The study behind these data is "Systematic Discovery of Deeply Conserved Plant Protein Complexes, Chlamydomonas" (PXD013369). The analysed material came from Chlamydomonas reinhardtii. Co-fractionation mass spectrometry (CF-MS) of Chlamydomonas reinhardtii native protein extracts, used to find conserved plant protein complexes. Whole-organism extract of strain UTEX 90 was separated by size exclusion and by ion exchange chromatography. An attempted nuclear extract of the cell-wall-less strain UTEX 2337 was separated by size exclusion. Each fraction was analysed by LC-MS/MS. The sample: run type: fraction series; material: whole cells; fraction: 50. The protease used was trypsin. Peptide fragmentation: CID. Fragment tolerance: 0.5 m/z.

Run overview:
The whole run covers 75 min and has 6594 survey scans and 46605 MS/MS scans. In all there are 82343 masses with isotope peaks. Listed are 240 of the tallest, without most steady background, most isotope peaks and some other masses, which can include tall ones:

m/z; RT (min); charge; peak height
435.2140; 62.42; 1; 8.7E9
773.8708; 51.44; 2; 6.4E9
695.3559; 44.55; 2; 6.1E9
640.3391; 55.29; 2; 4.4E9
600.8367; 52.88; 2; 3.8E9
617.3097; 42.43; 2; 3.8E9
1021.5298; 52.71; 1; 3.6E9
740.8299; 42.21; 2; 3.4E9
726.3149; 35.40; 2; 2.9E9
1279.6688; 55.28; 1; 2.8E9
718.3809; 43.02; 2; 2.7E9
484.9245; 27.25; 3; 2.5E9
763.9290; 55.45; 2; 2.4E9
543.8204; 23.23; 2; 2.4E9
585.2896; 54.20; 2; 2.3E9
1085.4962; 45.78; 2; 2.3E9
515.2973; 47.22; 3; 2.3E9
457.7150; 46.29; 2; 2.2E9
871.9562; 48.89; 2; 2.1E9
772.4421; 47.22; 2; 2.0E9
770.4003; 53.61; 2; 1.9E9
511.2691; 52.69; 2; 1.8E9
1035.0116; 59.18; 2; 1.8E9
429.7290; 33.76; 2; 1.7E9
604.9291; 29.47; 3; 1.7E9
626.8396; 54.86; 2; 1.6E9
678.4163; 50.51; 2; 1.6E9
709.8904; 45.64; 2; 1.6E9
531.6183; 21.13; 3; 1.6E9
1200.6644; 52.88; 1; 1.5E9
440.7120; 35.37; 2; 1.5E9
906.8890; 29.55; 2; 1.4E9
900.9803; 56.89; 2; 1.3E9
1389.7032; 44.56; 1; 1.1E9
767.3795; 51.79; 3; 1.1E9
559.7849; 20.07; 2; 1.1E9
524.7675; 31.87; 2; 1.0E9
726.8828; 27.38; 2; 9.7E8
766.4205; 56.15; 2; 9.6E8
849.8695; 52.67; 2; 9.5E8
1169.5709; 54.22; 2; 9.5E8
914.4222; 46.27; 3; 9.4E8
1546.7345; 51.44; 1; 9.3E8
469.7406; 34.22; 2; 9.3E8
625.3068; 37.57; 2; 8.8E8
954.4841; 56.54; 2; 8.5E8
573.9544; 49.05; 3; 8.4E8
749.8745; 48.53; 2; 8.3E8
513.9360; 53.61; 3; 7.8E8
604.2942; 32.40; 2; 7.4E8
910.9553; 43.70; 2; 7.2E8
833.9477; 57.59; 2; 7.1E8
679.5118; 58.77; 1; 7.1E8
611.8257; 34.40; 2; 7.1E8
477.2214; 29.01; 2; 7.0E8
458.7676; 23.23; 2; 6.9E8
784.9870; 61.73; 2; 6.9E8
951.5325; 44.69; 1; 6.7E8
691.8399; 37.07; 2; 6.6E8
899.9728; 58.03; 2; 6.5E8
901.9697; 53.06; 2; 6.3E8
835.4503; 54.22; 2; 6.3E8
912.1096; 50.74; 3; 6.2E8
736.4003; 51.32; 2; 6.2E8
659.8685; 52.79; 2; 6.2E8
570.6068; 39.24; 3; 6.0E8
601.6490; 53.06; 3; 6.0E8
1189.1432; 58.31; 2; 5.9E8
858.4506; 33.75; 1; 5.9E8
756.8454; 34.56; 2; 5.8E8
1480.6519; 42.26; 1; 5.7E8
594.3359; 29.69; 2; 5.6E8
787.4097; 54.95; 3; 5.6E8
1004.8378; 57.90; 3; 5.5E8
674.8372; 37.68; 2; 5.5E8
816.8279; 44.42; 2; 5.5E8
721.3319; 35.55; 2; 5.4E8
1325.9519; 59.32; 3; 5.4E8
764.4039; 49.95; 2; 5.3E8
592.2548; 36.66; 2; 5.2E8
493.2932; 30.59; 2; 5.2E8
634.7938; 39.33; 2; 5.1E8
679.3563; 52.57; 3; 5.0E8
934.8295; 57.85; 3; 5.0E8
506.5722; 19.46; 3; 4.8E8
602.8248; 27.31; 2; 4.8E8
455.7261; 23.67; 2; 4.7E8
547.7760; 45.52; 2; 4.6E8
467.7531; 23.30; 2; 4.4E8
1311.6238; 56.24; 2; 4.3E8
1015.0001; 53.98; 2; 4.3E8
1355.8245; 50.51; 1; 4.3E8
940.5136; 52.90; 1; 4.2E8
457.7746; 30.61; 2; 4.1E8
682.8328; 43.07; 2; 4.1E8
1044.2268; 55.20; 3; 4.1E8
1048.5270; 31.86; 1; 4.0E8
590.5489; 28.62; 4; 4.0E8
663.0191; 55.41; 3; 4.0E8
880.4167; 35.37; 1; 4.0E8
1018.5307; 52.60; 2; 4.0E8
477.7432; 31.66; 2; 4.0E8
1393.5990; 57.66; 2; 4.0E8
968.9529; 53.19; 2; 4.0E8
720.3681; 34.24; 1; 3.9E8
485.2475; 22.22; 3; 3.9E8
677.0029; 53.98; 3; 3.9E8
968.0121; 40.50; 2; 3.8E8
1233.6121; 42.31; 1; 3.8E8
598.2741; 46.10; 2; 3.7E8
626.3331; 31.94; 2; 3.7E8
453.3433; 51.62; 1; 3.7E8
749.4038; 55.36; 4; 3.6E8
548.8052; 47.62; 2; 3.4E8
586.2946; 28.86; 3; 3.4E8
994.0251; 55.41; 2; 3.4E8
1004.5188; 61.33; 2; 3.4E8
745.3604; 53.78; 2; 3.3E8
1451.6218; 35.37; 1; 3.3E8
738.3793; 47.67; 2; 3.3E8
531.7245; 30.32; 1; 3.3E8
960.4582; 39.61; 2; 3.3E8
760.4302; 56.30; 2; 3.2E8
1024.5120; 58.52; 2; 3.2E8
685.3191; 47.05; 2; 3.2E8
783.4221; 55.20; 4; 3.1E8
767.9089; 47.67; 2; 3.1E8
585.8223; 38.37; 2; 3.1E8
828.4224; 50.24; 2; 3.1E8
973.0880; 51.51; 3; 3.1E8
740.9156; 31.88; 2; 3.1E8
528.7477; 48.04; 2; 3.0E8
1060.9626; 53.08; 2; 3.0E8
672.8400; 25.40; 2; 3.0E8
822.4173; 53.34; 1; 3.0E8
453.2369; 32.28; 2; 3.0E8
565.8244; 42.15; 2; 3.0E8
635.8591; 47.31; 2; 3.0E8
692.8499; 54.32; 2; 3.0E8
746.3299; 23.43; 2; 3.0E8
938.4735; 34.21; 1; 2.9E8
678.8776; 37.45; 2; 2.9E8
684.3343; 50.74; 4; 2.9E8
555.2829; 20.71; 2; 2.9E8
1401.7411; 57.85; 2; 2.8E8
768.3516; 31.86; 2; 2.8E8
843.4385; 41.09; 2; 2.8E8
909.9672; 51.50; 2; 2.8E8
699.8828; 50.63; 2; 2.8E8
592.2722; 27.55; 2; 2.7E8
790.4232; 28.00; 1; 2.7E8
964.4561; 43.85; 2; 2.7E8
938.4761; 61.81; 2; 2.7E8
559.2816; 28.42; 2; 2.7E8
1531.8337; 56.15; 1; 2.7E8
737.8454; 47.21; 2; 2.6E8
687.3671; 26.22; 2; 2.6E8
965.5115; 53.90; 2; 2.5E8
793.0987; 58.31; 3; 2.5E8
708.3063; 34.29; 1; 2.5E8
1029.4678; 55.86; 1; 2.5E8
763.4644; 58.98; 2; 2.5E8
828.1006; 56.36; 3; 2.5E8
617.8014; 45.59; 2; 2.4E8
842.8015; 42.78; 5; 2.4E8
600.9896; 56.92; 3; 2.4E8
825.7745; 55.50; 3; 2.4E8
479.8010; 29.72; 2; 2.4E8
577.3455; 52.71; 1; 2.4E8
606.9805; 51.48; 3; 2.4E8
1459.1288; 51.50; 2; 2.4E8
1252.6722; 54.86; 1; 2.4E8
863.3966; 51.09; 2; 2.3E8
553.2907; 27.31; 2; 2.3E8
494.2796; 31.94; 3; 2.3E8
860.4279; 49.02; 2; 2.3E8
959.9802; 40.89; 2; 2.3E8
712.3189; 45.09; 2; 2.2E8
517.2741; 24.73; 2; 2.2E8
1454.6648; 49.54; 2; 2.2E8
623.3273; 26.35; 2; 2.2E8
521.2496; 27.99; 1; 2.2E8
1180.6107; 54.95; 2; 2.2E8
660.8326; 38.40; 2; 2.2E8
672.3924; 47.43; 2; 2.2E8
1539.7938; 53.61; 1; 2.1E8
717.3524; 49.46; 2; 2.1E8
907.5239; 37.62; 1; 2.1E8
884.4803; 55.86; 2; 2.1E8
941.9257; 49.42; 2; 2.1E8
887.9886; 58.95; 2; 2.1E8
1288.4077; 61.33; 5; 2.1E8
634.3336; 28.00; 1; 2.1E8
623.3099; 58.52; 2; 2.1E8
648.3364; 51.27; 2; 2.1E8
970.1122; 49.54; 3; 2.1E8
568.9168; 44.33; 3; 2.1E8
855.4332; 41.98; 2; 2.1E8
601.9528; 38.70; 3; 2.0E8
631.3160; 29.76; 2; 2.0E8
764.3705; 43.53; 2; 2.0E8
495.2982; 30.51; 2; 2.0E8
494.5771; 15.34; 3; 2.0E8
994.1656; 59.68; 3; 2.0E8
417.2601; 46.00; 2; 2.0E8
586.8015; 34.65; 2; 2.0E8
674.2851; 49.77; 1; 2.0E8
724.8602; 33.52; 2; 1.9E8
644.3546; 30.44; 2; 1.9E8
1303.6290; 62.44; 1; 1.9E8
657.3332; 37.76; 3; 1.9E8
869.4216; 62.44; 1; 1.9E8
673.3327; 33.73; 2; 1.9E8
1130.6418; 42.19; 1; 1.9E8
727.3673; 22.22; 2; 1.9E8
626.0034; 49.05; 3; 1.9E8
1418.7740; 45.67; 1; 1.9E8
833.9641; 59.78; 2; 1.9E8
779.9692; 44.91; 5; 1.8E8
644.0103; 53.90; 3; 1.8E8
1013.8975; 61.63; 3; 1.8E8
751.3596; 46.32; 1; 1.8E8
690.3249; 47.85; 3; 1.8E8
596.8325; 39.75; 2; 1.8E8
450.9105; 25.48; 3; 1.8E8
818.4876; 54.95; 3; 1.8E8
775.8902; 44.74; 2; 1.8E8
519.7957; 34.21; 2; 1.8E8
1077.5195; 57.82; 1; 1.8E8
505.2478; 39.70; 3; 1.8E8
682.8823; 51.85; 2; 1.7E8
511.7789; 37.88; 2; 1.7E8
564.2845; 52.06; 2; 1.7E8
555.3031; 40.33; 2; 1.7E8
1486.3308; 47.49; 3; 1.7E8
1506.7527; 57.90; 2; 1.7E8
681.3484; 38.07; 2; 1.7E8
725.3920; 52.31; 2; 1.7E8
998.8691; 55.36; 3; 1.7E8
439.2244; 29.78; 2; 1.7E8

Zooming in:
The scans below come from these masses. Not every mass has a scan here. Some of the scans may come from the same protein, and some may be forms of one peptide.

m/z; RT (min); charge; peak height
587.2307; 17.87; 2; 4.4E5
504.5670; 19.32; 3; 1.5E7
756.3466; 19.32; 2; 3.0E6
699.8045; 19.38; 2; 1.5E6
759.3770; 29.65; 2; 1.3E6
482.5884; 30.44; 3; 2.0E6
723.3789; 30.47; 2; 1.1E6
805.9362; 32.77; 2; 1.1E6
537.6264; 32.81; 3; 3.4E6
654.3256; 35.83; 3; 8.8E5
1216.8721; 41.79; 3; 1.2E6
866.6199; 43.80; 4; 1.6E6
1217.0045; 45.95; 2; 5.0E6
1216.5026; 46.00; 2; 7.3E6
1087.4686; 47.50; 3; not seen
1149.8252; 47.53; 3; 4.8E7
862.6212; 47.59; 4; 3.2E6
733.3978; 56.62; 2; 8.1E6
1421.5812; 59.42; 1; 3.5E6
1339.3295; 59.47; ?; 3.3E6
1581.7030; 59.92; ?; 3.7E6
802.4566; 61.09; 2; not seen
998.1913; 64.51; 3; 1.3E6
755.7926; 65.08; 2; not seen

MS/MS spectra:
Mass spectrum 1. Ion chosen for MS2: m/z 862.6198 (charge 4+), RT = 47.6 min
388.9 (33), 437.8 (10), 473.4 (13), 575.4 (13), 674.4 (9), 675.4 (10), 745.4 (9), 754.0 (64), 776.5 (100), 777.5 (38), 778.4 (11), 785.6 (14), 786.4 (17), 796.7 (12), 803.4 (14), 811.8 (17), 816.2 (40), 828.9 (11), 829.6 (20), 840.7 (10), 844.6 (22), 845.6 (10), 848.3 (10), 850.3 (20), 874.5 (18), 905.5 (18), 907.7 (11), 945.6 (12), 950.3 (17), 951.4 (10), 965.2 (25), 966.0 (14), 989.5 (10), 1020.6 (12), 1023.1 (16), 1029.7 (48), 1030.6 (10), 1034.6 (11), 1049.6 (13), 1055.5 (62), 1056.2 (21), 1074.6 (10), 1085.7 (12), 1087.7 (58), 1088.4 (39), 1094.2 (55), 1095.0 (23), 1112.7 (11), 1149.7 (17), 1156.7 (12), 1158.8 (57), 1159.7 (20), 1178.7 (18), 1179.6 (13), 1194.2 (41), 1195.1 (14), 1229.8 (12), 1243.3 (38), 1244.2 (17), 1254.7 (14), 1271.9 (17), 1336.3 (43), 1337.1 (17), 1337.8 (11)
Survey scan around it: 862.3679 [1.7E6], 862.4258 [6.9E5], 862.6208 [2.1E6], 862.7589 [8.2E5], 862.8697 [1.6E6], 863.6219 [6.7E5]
Peaks accounted for: 388.9 y8^2; 575.4 b6; 674.4 b7; 776.5 y8; 777.5 y8 isotope; 785.6 y14^2; 905.5 y9; 907.7 y16^2; 965.2 y17^2; 989.5 b10; 1023.1 y28^3; 1029.7 y18^2; 1034.6 y10; 1055.5 y29^3; 1087.7 y30^3; 1094.2 y19^2; 1158.8 y20^2; 1194.2 y21^2; 1229.8 y22^2; 1271.9 b23^2; 1336.3 b24^2
First choice: DAPPPPVDAEAAEEEDDEYEDKEEPSGMGSIK with an M+1 precursor (confidence 99%)
Protein: Calreticulin (Q9STD3)

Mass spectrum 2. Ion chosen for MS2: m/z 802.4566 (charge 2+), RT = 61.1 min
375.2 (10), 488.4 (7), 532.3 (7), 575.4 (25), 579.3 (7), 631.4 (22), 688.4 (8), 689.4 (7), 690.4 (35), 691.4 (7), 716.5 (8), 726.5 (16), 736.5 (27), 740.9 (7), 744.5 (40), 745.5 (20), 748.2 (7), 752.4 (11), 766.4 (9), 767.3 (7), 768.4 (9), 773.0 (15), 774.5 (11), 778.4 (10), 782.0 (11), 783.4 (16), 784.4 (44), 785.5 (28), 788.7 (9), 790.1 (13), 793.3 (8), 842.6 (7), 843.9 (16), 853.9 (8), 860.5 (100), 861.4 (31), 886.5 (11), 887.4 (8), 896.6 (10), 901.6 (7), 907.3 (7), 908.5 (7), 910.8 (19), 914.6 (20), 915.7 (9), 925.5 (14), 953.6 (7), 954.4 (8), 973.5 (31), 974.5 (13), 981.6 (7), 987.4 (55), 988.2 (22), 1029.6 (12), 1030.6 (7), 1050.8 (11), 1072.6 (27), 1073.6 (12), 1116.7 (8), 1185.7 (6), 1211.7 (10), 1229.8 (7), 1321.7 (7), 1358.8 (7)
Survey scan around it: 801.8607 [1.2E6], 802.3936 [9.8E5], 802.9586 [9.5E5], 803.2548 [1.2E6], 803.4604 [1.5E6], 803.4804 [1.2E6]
Peaks accounted for: 375.2 y3; 488.4 y4; 532.3 b5; 575.4 y5; 631.4 b6; 690.4 y6; 691.4 y6 isotope; 716.5 a7; 726.5 b7-H2O; 744.5 b7; 745.5 b7 isotope; 783.4 b8-H2O; 793.3 prec-H2O^2; 842.6 y8-H2O; 860.5 y8; 861.4 y8 isotope; 896.6 b9-H2O; 914.6 b9; 915.7 b9 isotope; 973.5 y9; 974.5 y9 isotope; 1029.6 b10; 1030.6 b10 isotope; 1072.6 y10; 1073.6 y10 isotope; 1116.7 b11; 1185.7 y11; 1211.7 b12-H2O; 1229.8 b12; 1358.8 b13
First choice: AFSLIVLGLDSLEAR (confidence 99%)
Protein: NEDD8-activating enzyme E1 catalytic subunit (CHLRE_12g491500v5, A0A2K3D239)

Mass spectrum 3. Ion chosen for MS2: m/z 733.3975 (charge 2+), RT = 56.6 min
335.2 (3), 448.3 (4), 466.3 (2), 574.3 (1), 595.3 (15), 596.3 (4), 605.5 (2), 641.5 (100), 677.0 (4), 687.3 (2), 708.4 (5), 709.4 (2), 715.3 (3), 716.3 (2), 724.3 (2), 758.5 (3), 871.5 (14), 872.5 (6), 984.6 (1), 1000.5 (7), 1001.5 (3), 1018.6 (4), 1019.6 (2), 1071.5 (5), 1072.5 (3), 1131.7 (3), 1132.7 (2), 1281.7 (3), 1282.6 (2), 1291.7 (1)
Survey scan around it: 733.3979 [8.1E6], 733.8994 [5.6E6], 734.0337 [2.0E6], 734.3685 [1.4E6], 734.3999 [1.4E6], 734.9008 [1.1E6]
Peaks accounted for: 335.2 y2; 466.3 b5; 595.3 y4 or b6; 641.5 y10^2; 677.0 y11^2; 708.4 y5; 709.4 y5 isotope; 758.5 b7; 871.5 y6; 872.5 y6 isotope; 1018.6 b9; 1019.6 b9 isotope; 1071.5 y8; 1072.5 y8 isotope; 1131.7 b10; 1132.7 b10 isotope; 1281.7 y10; 1282.6 y10 isotope; 1291.7 b11
First choice: IAPLAEYIFLC[Carbamidomethyl]R (confidence 99%)
Protein: proteasome endopeptidase complex (CHLRE_12g531100v5, A8IVY4)

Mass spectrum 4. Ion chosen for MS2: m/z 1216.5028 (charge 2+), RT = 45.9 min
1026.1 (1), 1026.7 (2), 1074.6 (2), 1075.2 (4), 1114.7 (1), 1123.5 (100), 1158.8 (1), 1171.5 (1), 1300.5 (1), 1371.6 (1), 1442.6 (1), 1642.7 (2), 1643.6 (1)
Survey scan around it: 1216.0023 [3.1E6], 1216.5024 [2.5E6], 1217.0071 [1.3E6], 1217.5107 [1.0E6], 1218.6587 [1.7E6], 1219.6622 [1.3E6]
Peaks accounted for: 1074.6 y19^2; 1171.5 y9; 1300.5 y10
First choice: DAPPPPVDAEAAEEEDDEYEDK with an M+1 precursor (confidence 90%)
Protein: Calreticulin (Q9STD3)

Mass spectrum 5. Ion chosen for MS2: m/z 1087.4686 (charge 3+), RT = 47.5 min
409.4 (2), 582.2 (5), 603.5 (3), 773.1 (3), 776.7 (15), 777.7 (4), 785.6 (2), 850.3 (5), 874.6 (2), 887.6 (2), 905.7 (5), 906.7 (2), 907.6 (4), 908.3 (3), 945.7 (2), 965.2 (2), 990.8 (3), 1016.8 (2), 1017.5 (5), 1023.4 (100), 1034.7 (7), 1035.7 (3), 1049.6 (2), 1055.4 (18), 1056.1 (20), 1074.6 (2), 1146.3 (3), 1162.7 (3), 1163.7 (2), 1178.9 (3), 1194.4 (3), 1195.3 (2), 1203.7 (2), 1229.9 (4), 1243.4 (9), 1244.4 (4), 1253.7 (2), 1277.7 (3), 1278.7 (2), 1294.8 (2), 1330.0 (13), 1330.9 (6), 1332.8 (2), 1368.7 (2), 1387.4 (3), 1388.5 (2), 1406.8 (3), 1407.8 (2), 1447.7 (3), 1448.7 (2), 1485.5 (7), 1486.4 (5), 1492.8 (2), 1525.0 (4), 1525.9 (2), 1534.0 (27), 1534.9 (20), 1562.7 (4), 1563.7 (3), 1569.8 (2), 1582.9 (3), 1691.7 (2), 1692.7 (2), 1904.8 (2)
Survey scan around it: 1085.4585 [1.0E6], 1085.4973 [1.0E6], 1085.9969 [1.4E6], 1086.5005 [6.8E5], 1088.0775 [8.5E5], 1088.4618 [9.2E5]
Peaks accounted for: 582.2 y11^2; 603.5 b6; 776.7 y8; 777.7 y8 isotope; 850.3 y15^2; 874.6 b9; 905.7 y9; 906.7 y9 isotope; 907.6 y16^2; 990.8 y27^3; 1016.8 y10-H2O; 1034.7 y10; 1035.7 y10 isotope; 1055.4 y29^3; 1074.6 b11; 1162.7 y11; 1163.7 y11 isotope; 1178.9 b21^2; 1194.4 y21^2; 1203.7 b12; 1229.9 y22^2; 1243.4 b22^2; 1277.7 y12; 1278.7 y12 isotope; 1330.0 y24^2; 1332.8 b13; 1387.4 y25^2; 1406.8 y13; 1407.8 y13 isotope; 1447.7 b14; 1448.7 b14 isotope; 1485.5 y27^2; 1534.0 y28^2; 1562.7 b15; 1563.7 b15 isotope
First choice: PPPPVDAEAAEEEDDEYEDKEEPSGMGSIK (confidence 99%)
Protein: Calreticulin (Q9STD3)

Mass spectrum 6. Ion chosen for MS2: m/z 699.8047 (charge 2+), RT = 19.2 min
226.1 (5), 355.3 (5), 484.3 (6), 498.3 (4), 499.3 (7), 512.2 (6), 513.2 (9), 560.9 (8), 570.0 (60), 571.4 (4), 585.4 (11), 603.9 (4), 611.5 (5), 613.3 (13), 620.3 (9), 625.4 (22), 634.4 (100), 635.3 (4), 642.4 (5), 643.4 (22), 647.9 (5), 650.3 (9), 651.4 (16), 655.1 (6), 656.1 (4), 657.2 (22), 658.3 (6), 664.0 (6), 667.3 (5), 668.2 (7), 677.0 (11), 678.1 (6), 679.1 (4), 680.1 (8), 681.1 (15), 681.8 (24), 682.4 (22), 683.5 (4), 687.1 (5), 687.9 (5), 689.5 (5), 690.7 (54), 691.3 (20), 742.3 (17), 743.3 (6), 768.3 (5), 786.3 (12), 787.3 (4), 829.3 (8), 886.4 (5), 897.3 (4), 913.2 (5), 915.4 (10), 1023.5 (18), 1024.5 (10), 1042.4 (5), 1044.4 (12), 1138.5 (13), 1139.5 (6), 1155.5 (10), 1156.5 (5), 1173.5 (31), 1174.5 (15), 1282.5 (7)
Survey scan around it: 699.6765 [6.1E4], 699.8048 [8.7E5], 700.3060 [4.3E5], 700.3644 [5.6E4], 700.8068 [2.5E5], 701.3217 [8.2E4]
Peaks accounted for: 226.1 b2; 355.3 b3; 484.3 b4; 513.2 y4; 570.0 b10^2; 613.3 b5; 634.4 b11^2; 651.4 y11^2; 657.2 y6; 658.3 y6 isotope; 690.7 prec-H2O^2; 742.3 b6; 743.3 b6 isotope; 768.3 y7-H2O; 786.3 y7; 787.3 y7 isotope; 829.3 b7; 886.4 b8; 897.3 y8-H2O; 915.4 y8; 1023.5 b9; 1024.5 b9 isotope; 1044.4 y9; 1138.5 b10; 1139.5 b10 isotope; 1155.5 y10-H2O; 1156.5 y10-H2O isotope; 1173.5 y10; 1174.5 y10 isotope
First choice: PKEEEESGHDEL (confidence 99%)
Protein: Calreticulin (Q9STD3)

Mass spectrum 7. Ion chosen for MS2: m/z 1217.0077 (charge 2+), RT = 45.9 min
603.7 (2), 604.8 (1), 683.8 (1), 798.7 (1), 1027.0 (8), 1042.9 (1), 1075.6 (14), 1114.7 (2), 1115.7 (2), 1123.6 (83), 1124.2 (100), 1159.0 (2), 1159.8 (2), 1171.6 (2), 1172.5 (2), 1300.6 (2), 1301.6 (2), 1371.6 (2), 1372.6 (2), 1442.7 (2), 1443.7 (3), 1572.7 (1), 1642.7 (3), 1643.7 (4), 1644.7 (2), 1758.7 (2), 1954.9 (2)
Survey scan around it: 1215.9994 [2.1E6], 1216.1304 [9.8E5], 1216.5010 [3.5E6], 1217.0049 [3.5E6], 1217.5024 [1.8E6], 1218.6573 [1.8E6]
Peaks accounted for: 1159.0 y21^2; 1171.6 y9; 1300.6 y10; 1372.6 b14-NH3; 1442.7 y12; 1642.7 y14
First choice: DAPPPPVDAEAAEEEDDEYEDK with an M+2 precursor (confidence 90%)
Protein: Calreticulin (Q9STD3)

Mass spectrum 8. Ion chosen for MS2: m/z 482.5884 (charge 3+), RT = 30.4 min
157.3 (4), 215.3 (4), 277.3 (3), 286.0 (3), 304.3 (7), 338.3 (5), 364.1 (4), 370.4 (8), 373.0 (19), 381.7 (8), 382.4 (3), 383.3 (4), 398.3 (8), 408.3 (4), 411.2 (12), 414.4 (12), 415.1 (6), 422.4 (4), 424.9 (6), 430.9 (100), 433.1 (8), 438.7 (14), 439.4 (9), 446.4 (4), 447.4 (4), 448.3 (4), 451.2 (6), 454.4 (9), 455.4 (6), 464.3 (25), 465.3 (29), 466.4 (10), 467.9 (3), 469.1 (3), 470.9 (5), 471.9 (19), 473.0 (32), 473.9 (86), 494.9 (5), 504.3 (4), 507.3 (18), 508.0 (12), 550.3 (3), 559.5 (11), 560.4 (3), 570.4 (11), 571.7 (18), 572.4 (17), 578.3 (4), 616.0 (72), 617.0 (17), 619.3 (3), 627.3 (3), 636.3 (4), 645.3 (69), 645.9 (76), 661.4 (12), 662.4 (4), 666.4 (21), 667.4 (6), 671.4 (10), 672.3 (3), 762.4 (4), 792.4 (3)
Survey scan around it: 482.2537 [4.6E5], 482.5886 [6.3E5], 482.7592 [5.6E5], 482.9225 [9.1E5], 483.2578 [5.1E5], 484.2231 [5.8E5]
Peaks accounted for: 304.3 b3; 414.4 y7^2; 430.9 y11^3; 433.1 b4; 438.7 b8^2; 471.9 y8^2; 473.0 y4; 504.3 b5; 507.3 y9^2; 570.4 y5; 571.7 y10^2; 619.3 b6; 645.3 y11^2
First choice: GVFEADTRPNLAR (confidence 99%)
Protein: NEDD8-activating enzyme E1 catalytic subunit (CHLRE_12g491500v5, A0A2K3D239)

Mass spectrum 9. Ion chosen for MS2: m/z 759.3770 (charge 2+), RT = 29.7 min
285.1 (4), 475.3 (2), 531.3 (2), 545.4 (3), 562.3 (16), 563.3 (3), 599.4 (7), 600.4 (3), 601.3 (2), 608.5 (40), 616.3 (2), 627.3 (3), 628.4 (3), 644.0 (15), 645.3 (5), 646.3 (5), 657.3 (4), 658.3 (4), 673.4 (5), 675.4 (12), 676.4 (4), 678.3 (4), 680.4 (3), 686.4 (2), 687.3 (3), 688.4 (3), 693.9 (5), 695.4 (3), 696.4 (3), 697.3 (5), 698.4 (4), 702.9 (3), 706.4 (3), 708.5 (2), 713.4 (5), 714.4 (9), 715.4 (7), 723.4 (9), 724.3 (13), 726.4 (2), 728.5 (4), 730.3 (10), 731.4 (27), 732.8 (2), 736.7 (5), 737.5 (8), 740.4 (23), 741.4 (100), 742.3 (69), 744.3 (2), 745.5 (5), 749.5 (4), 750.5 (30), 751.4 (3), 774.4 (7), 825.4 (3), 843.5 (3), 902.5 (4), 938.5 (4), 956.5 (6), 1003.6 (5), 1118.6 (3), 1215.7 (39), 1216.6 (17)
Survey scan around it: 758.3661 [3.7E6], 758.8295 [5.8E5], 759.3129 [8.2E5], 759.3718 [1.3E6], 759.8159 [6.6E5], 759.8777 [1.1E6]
Peaks accounted for: 285.1 b4-H2O; 475.3 y4; 562.3 y5; 563.3 y5 isotope; 608.5 y11^2; 616.3 b7; 644.0 y12^2; 657.3 y6-H2O; 658.3 y6-NH3; 675.4 y6; 676.4 y6 isotope; 687.3 y13^2; 726.4 b8-H2O; 744.3 b8; 750.5 prec-H2O^2; 774.4 y7; 825.4 b9-H2O; 843.5 b9; 902.5 y8; 938.5 b10-H2O; 956.5 b10; 1003.6 y9; 1118.6 y10; 1215.7 y11; 1216.6 y11 isotope
First choice: SGSAPDTQVISDNVK (confidence 99%)
Protein: proteasome endopeptidase complex (CHLRE_12g531100v5, A8IVY4)

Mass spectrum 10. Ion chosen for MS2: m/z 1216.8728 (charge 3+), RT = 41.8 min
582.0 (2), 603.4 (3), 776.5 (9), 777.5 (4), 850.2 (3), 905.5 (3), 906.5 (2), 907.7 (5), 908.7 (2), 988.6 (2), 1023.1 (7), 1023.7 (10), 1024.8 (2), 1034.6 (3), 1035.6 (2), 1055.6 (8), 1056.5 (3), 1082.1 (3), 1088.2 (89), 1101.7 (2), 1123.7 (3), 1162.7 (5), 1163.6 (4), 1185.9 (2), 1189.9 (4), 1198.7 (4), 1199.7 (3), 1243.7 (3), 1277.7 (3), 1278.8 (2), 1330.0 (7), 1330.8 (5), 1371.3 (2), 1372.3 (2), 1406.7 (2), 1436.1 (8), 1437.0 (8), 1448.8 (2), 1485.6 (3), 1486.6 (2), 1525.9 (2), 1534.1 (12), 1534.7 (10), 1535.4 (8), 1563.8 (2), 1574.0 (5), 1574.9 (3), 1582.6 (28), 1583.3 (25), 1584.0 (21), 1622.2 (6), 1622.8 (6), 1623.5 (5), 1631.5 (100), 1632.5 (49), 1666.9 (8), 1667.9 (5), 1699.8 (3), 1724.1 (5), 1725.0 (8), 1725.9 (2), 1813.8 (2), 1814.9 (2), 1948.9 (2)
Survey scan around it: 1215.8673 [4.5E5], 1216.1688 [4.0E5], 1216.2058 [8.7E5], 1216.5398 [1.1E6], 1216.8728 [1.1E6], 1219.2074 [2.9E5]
Peaks accounted for: 776.5 y8; 777.5 y8 isotope; 905.5 y9; 906.5 y9 isotope; 988.6 b10; 1034.6 y10; 1035.6 y10 isotope; 1162.7 y11; 1163.6 y11 isotope; 1277.7 y12; 1278.8 y12 isotope; 1371.3 b25^2; 1406.7 y13; 1436.1 b26^2; 1534.1 y28^2; 1582.6 y29^2; 1699.8 b17-H2O; 1724.1 y32^2; 1813.8 y16
First choice: AKDAPPPPVDAEAAEEEDDEYEDKEEPSGMGSIK with an M+3 precursor (confidence 90%)
Protein: Calreticulin (Q9STD3)

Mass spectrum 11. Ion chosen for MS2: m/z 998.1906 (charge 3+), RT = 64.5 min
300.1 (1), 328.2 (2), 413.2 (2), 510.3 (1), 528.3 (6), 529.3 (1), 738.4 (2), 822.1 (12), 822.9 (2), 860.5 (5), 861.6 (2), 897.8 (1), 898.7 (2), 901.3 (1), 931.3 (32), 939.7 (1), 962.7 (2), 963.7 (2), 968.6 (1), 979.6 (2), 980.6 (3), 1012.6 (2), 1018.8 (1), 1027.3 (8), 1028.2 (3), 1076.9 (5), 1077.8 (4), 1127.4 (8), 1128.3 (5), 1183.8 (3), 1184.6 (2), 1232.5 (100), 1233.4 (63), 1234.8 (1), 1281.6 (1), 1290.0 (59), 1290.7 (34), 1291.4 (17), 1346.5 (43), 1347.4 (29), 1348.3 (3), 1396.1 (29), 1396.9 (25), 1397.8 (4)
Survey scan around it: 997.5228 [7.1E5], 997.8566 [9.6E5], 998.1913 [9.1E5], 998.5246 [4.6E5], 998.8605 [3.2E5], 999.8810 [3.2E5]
Peaks accounted for: none made
First choice: not identified

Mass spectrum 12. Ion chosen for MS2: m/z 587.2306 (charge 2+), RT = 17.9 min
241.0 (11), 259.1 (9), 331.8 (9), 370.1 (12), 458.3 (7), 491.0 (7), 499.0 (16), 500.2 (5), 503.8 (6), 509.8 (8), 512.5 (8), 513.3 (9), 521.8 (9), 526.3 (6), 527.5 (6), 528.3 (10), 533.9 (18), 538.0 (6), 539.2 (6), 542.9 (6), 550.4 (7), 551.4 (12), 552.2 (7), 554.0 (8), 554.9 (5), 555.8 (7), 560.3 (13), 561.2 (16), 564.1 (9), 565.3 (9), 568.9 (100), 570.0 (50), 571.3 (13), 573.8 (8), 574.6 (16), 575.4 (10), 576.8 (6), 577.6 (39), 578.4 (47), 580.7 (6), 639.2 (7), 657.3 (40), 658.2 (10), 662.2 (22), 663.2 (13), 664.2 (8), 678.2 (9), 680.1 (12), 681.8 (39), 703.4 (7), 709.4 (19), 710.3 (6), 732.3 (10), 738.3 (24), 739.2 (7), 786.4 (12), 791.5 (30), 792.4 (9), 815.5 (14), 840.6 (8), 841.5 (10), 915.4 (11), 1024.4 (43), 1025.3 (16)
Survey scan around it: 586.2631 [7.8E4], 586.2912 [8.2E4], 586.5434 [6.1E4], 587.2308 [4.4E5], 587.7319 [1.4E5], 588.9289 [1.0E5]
Compared with scan 6, the neutral mass is about 225.15 Da lighter. Recurring here: that scan's y4, y6, y7 and y8. Moved by the same mass, divided by the ion's charge: scan 6's b4 to 259.1 (b2 here), b11^2 to 521.8 (b9^2 here).
Peaks accounted for: 241.0 b2-H2O; 259.1 b2; 370.1 b3-H2O; 458.3 y8^2; 499.0 b4-H2O; 500.2 b4-H2O isotope; 513.3 y4; 521.8 b9^2; 578.4 prec-H2O^2; 639.2 y6-H2O; 657.3 y6; 658.2 y6 isotope; 786.4 y7; 915.4 y8; 1024.4 b9-H2O; 1025.3 b9-H2O isotope
First choice: EEEESGHDEL (confidence 99%)
Protein: Calreticulin (Q9STD3)

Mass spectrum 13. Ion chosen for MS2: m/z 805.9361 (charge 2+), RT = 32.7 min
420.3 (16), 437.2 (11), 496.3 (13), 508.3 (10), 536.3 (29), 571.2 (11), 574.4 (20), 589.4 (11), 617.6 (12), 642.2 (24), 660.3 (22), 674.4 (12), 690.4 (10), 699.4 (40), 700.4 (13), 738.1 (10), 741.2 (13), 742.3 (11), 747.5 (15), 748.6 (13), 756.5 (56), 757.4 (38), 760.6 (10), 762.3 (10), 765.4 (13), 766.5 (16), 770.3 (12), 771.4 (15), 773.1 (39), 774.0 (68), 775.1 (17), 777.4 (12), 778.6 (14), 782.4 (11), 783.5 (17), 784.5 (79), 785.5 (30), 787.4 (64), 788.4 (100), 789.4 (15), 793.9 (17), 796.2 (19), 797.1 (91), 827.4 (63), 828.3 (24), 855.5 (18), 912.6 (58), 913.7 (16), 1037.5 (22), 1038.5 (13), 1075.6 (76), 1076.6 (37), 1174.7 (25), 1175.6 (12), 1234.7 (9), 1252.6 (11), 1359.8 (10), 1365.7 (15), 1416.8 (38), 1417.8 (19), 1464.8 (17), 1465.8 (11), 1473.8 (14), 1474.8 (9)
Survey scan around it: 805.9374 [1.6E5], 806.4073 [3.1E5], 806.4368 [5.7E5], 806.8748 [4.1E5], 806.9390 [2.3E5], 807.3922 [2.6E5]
Peaks accounted for: 437.2 b5; 508.3 a6; 536.3 b6; 574.4 y6; 699.4 b7; 700.4 b7 isotope; 766.5 y8-H2O; 784.5 y8; 785.5 y8 isotope; 797.1 prec-H2O^2; 827.4 b9; 828.3 b9 isotope; 855.5 y9; 912.6 y10; 913.7 y10 isotope; 1037.5 b11; 1038.5 b11 isotope; 1075.6 y11; 1076.6 y11 isotope; 1174.7 y12; 1175.6 y12 isotope; 1234.7 b14-H2O; 1252.6 b14; 1359.8 y14; 1365.7 b15; 1416.8 y15; 1417.8 y15 isotope; 1464.8 b16; 1465.8 b16 isotope; 1473.8 y16; 1474.8 y16 isotope
First choice: HGGGQVYGAPIGGTLVK (confidence 99%)
Protein: proteasome endopeptidase complex (CHLRE_12g531100v5, A8IVY4)

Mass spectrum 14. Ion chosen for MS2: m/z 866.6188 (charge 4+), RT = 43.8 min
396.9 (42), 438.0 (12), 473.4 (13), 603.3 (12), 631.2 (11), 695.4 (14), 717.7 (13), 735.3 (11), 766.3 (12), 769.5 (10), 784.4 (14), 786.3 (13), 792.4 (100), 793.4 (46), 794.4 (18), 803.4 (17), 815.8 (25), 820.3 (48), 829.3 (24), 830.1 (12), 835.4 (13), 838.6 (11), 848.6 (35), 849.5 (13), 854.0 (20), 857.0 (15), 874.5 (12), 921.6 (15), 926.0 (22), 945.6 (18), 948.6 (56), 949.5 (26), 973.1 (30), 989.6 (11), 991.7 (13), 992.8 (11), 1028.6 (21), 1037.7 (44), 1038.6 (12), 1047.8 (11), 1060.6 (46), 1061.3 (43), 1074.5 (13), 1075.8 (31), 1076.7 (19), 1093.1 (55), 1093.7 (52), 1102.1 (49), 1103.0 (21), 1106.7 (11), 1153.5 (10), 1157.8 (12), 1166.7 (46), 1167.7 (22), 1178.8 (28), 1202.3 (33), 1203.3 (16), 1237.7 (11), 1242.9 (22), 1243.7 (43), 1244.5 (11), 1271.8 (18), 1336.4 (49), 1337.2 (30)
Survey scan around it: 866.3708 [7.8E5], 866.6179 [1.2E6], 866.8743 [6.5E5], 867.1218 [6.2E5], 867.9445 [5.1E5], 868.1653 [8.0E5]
Peaks accounted for: 396.9 y8^2; 695.4 y7; 735.3 y19^3; 792.4 y8; 793.4 y8 isotope; 921.6 y9; 973.1 y17^2; 989.6 b10; 1028.6 y28^3 or y18-H2O^2; 1037.7 y18^2; 1060.6 b11; 1093.1 y30^3 or y19-H2O^2; 1102.1 y19^2; 1166.7 y20^2; 1178.8 y11; 1202.3 y21^2; 1237.7 y22^2; 1271.8 b23^2; 1336.4 b24^2
First choice: DAPPPPVDAEAAEEEDDEYEDKEEPSGM[Oxidation]GSIK with an M+1 precursor (confidence 90%)
Protein: Calreticulin (Q9STD3)

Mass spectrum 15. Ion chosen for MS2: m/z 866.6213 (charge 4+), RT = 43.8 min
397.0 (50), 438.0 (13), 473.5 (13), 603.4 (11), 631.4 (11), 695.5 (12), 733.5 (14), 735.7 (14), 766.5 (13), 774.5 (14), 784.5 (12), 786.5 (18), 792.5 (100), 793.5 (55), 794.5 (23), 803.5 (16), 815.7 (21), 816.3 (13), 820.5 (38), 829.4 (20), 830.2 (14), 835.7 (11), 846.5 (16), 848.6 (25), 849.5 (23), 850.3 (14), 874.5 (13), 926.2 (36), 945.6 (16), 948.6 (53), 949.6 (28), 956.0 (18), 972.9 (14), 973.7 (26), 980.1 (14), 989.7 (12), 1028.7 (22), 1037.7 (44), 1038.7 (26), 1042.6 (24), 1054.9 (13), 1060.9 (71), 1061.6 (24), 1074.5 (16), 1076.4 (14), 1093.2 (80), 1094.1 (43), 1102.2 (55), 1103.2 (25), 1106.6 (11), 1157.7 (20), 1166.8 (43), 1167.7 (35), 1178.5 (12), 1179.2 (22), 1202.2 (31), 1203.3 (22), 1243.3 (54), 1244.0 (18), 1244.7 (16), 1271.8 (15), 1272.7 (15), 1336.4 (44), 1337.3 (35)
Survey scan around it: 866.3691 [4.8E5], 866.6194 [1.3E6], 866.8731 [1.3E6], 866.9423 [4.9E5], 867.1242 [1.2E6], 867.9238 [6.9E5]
Peaks accounted for: 397.0 y8^2; 695.5 y7 or b14^2; 792.5 y8; 793.5 y8 isotope; 972.9 y17^2; 1037.7 y18^2; 1076.4 b20-H2O^2; 1093.2 y30^3 or y19-H2O^2; 1102.2 y19^2; 1166.8 y20^2; 1178.5 y11; 1202.2 y21^2; 1271.8 b23^2; 1336.4 b24^2
First choice: DAPPPPVDAEAAEEEDDEYEDKEEPSGM[Oxidation]GSIK with an M+1 precursor (confidence 90%)
Protein: Calreticulin (Q9STD3)

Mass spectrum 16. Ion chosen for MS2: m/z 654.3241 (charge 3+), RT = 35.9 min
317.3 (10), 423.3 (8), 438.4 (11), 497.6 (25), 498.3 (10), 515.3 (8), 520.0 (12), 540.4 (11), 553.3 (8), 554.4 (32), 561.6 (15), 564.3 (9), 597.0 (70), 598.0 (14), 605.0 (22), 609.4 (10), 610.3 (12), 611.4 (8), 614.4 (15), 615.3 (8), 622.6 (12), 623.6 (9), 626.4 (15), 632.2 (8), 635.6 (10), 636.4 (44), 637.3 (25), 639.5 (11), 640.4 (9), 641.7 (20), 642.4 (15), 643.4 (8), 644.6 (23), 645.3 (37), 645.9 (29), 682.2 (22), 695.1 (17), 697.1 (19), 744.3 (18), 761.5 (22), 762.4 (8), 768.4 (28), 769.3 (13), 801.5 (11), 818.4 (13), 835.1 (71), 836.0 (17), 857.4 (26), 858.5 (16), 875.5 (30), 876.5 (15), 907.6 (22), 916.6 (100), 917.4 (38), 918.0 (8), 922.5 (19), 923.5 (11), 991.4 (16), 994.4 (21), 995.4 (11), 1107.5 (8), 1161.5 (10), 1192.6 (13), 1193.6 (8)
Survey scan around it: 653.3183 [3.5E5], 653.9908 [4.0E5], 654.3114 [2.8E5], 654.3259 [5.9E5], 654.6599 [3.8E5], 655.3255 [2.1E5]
Peaks accounted for: 438.4 y8^2; 498.3 y4-NH3; 515.3 y4; 520.0 y9^2; 597.0 y11^2; 614.4 y5; 615.3 y5 isotope; 639.5 b5; 697.1 y13^2; 761.5 y6 or y14^2; 768.4 b6; 769.3 b6 isotope; 801.5 b14^2 or y7-NH3; 818.4 y7; 835.1 y15^2; 875.5 y8; 876.5 y8 isotope; 907.6 b16^2 or y16-H2O^2; 916.6 y16^2; 922.5 b8; 923.5 b8 isotope; 1192.6 y11; 1193.6 y11 isotope
First choice: KYFEAEPGYGGFVRPDK with an M+1 precursor (confidence 90%)
Protein: CAP-Gly domain-containing protein (CHLRE_15g636300v5, A0A2K3CWG9)

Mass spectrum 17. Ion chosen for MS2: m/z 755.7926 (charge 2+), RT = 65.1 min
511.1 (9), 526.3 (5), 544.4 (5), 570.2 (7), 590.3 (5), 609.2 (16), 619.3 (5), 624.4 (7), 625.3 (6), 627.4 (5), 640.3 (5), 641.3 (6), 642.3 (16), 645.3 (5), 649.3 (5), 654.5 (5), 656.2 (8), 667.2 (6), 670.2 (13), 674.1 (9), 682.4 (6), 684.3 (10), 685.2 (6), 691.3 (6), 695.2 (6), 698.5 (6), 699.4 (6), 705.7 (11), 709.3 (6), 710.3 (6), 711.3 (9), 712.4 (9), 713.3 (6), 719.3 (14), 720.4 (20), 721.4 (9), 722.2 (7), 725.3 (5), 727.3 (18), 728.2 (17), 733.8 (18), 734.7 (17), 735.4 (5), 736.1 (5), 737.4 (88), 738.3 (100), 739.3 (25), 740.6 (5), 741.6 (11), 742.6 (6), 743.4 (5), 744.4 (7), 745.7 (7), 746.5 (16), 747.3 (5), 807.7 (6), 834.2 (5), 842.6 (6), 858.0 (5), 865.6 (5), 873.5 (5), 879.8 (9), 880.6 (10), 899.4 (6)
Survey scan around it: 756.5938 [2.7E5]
Peaks accounted for: none made
First choice: unidentified

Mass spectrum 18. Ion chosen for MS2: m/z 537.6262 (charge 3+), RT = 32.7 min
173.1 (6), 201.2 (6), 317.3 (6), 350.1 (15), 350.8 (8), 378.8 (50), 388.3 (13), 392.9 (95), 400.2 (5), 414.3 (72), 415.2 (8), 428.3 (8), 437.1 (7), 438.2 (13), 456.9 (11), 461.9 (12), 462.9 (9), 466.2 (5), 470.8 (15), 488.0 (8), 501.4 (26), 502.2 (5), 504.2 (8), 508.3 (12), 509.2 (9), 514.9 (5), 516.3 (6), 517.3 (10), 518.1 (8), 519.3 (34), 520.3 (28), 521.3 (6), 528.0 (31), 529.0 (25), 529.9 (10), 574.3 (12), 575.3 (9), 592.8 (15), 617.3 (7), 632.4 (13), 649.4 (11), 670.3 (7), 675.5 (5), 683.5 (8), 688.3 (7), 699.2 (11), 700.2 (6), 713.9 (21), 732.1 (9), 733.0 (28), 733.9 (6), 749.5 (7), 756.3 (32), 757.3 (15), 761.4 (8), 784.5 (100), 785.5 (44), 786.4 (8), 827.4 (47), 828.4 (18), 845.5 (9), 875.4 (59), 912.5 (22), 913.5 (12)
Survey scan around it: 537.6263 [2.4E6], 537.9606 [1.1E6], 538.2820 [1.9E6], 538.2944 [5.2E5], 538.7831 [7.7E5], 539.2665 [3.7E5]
Same neutral mass as scan 13, at another charge and at about the same time. The peaks in common include scan 13's b5, b7, b9, y6, y8 and y10.
Peaks accounted for: 350.1 b7^2; 378.8 b8^2; 392.9 y8^2; 414.3 b9^2; 428.3 y9^2; 437.1 b5; 456.9 y10^2; 508.3 a6; 517.3 y5; 519.3 b11^2; 574.3 y6; 670.3 y7-NH3; 683.5 b15^2; 699.2 b7; 700.2 b7 isotope; 733.0 b16^2; 756.3 b8; 757.3 b8 isotope; 784.5 y8; 785.5 y8 isotope; 827.4 b9; 828.4 b9 isotope; 912.5 y10; 913.5 y10 isotope
First choice: HGGGQVYGAPIGGTLVK (confidence 99%)
Protein: proteasome endopeptidase complex (CHLRE_12g531100v5, A8IVY4)

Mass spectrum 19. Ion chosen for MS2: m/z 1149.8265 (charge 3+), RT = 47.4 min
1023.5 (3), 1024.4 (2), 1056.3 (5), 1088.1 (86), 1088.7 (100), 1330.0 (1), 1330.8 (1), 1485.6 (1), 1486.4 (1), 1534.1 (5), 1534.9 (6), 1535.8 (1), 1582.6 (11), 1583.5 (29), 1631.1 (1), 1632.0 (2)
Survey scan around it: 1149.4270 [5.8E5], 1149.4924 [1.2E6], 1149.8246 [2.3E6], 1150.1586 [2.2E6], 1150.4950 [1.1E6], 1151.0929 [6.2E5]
Peaks accounted for: 1534.1 y28^2; 1582.6 y29^2
First choice: DAPPPPVDAEAAEEEDDEYEDKEEPSGMGSIK with an M+1 precursor (confidence 60%)
Protein: Calreticulin (Q9STD3), if the peptide is right

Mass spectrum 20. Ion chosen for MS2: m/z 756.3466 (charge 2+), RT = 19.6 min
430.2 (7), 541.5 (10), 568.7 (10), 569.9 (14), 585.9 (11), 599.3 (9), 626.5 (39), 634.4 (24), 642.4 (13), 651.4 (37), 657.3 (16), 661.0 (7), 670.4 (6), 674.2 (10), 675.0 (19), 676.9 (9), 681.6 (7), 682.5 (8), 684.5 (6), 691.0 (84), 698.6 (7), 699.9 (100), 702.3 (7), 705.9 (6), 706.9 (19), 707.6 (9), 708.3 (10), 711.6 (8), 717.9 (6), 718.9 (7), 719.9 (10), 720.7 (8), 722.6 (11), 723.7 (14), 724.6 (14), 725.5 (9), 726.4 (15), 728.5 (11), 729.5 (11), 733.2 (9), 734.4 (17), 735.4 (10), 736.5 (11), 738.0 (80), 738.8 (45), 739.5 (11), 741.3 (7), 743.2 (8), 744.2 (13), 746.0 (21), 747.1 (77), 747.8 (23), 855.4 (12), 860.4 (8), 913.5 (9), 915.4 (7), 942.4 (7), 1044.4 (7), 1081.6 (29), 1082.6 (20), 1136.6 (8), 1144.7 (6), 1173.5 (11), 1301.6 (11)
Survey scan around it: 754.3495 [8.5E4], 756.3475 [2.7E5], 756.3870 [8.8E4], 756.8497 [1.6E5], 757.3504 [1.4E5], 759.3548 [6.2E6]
Relative to scan 6, the neutral mass is about 113.08 Da heavier. Recurring here: that scan's y6, y8, y9, y10 and y11^2. Shifted by that mass, divided by the ion's charge: scan 6's b5 to 726.4 (b6 here), b6 to 855.4 (b7 here), b7 to 942.4 (b8 here), b9 to 1136.6 (b10 here), b10^2 to 626.5 (b11^2 here).
Peaks accounted for: 626.5 b11^2; 651.4 y11^2; 657.3 y6; 691.0 b12^2 or y12-H2O^2; 699.9 y12^2; 708.3 b6-H2O; 726.4 b6; 747.1 prec-H2O^2; 855.4 b7; 915.4 y8; 942.4 b8; 1044.4 y9; 1136.6 b10; 1173.5 y10; 1301.6 y11
First choice: IPKEEEESGHDEL (confidence 99%)
Protein: Calreticulin (Q9STD3)

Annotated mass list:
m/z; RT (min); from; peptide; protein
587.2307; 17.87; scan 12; EEEESGHDEL; Calreticulin (Q9STD3)
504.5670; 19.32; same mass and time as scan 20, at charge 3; IPKEEEESGHDEL; Calreticulin (Q9STD3)
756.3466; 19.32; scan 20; IPKEEEESGHDEL; Calreticulin (Q9STD3)
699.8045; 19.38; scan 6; PKEEEESGHDEL; Calreticulin (Q9STD3)
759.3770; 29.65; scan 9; SGSAPDTQVISDNVK; proteasome endopeptidase complex (A8IVY4)
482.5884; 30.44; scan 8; GVFEADTRPNLAR; NEDD8-activating enzyme E1 catalytic subunit (A0A2K3D239)
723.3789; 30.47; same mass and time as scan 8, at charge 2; GVFEADTRPNLAR; NEDD8-activating enzyme E1 catalytic subunit (A0A2K3D239)
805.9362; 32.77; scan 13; HGGGQVYGAPIGGTLVK; proteasome endopeptidase complex (A8IVY4)
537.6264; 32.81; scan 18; HGGGQVYGAPIGGTLVK; proteasome endopeptidase complex (A8IVY4)
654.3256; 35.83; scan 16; KYFEAEPGYGGFVRPDK with an M+1 precursor; CAP-Gly domain-containing protein (A0A2K3CWG9)
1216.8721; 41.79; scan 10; AKDAPPPPVDAEAAEEEDDEYEDKEEPSGMGSIK with an M+3 precursor; Calreticulin (Q9STD3)
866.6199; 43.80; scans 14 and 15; DAPPPPVDAEAAEEEDDEYEDKEEPSGM[Oxidation]GSIK with an M+1 precursor; Calreticulin (Q9STD3)
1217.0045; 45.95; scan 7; DAPPPPVDAEAAEEEDDEYEDK with an M+2 precursor; Calreticulin (Q9STD3)
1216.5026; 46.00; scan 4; DAPPPPVDAEAAEEEDDEYEDK with an M+1 precursor; Calreticulin (Q9STD3)
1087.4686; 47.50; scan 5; PPPPVDAEAAEEEDDEYEDKEEPSGMGSIK; Calreticulin (Q9STD3)
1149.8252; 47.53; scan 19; DAPPPPVDAEAAEEEDDEYEDKEEPSGMGSIK with an M+1 precursor (uncertain); Calreticulin (Q9STD3), if the peptide is right
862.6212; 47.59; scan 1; DAPPPPVDAEAAEEEDDEYEDKEEPSGMGSIK with an M+1 precursor; Calreticulin (Q9STD3)
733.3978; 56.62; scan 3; IAPLAEYIFLC[Carbamidomethyl]R; proteasome endopeptidase complex (A8IVY4)
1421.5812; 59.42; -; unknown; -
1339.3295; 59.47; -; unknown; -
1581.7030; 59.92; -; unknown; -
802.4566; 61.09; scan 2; AFSLIVLGLDSLEAR; NEDD8-activating enzyme E1 catalytic subunit (A0A2K3D239)
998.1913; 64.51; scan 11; unknown; -
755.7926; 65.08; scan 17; unknown; -

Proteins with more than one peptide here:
- Scans 1, 4, 5, 6, 7, 10, 12, 14, 15 and 20: 7 peptides of Calreticulin (Q9STD3). These scans cover residues 374-420 of its 420 residues. Scan 19 may belong here too.
- Scans 2 and 8: 2 peptides of NEDD8-activating enzyme E1 catalytic subunit (CHLRE_12g491500v5, A0A2K3D239). These scans cover residues 128-142 and 382-394 of its 434 residues.
- Scans 3, 9, 13 and 18: 3 peptides of proteasome endopeptidase complex (CHLRE_12g531100v5, A8IVY4). These scans cover residues 51-77 and 123-139 of its 241 residues.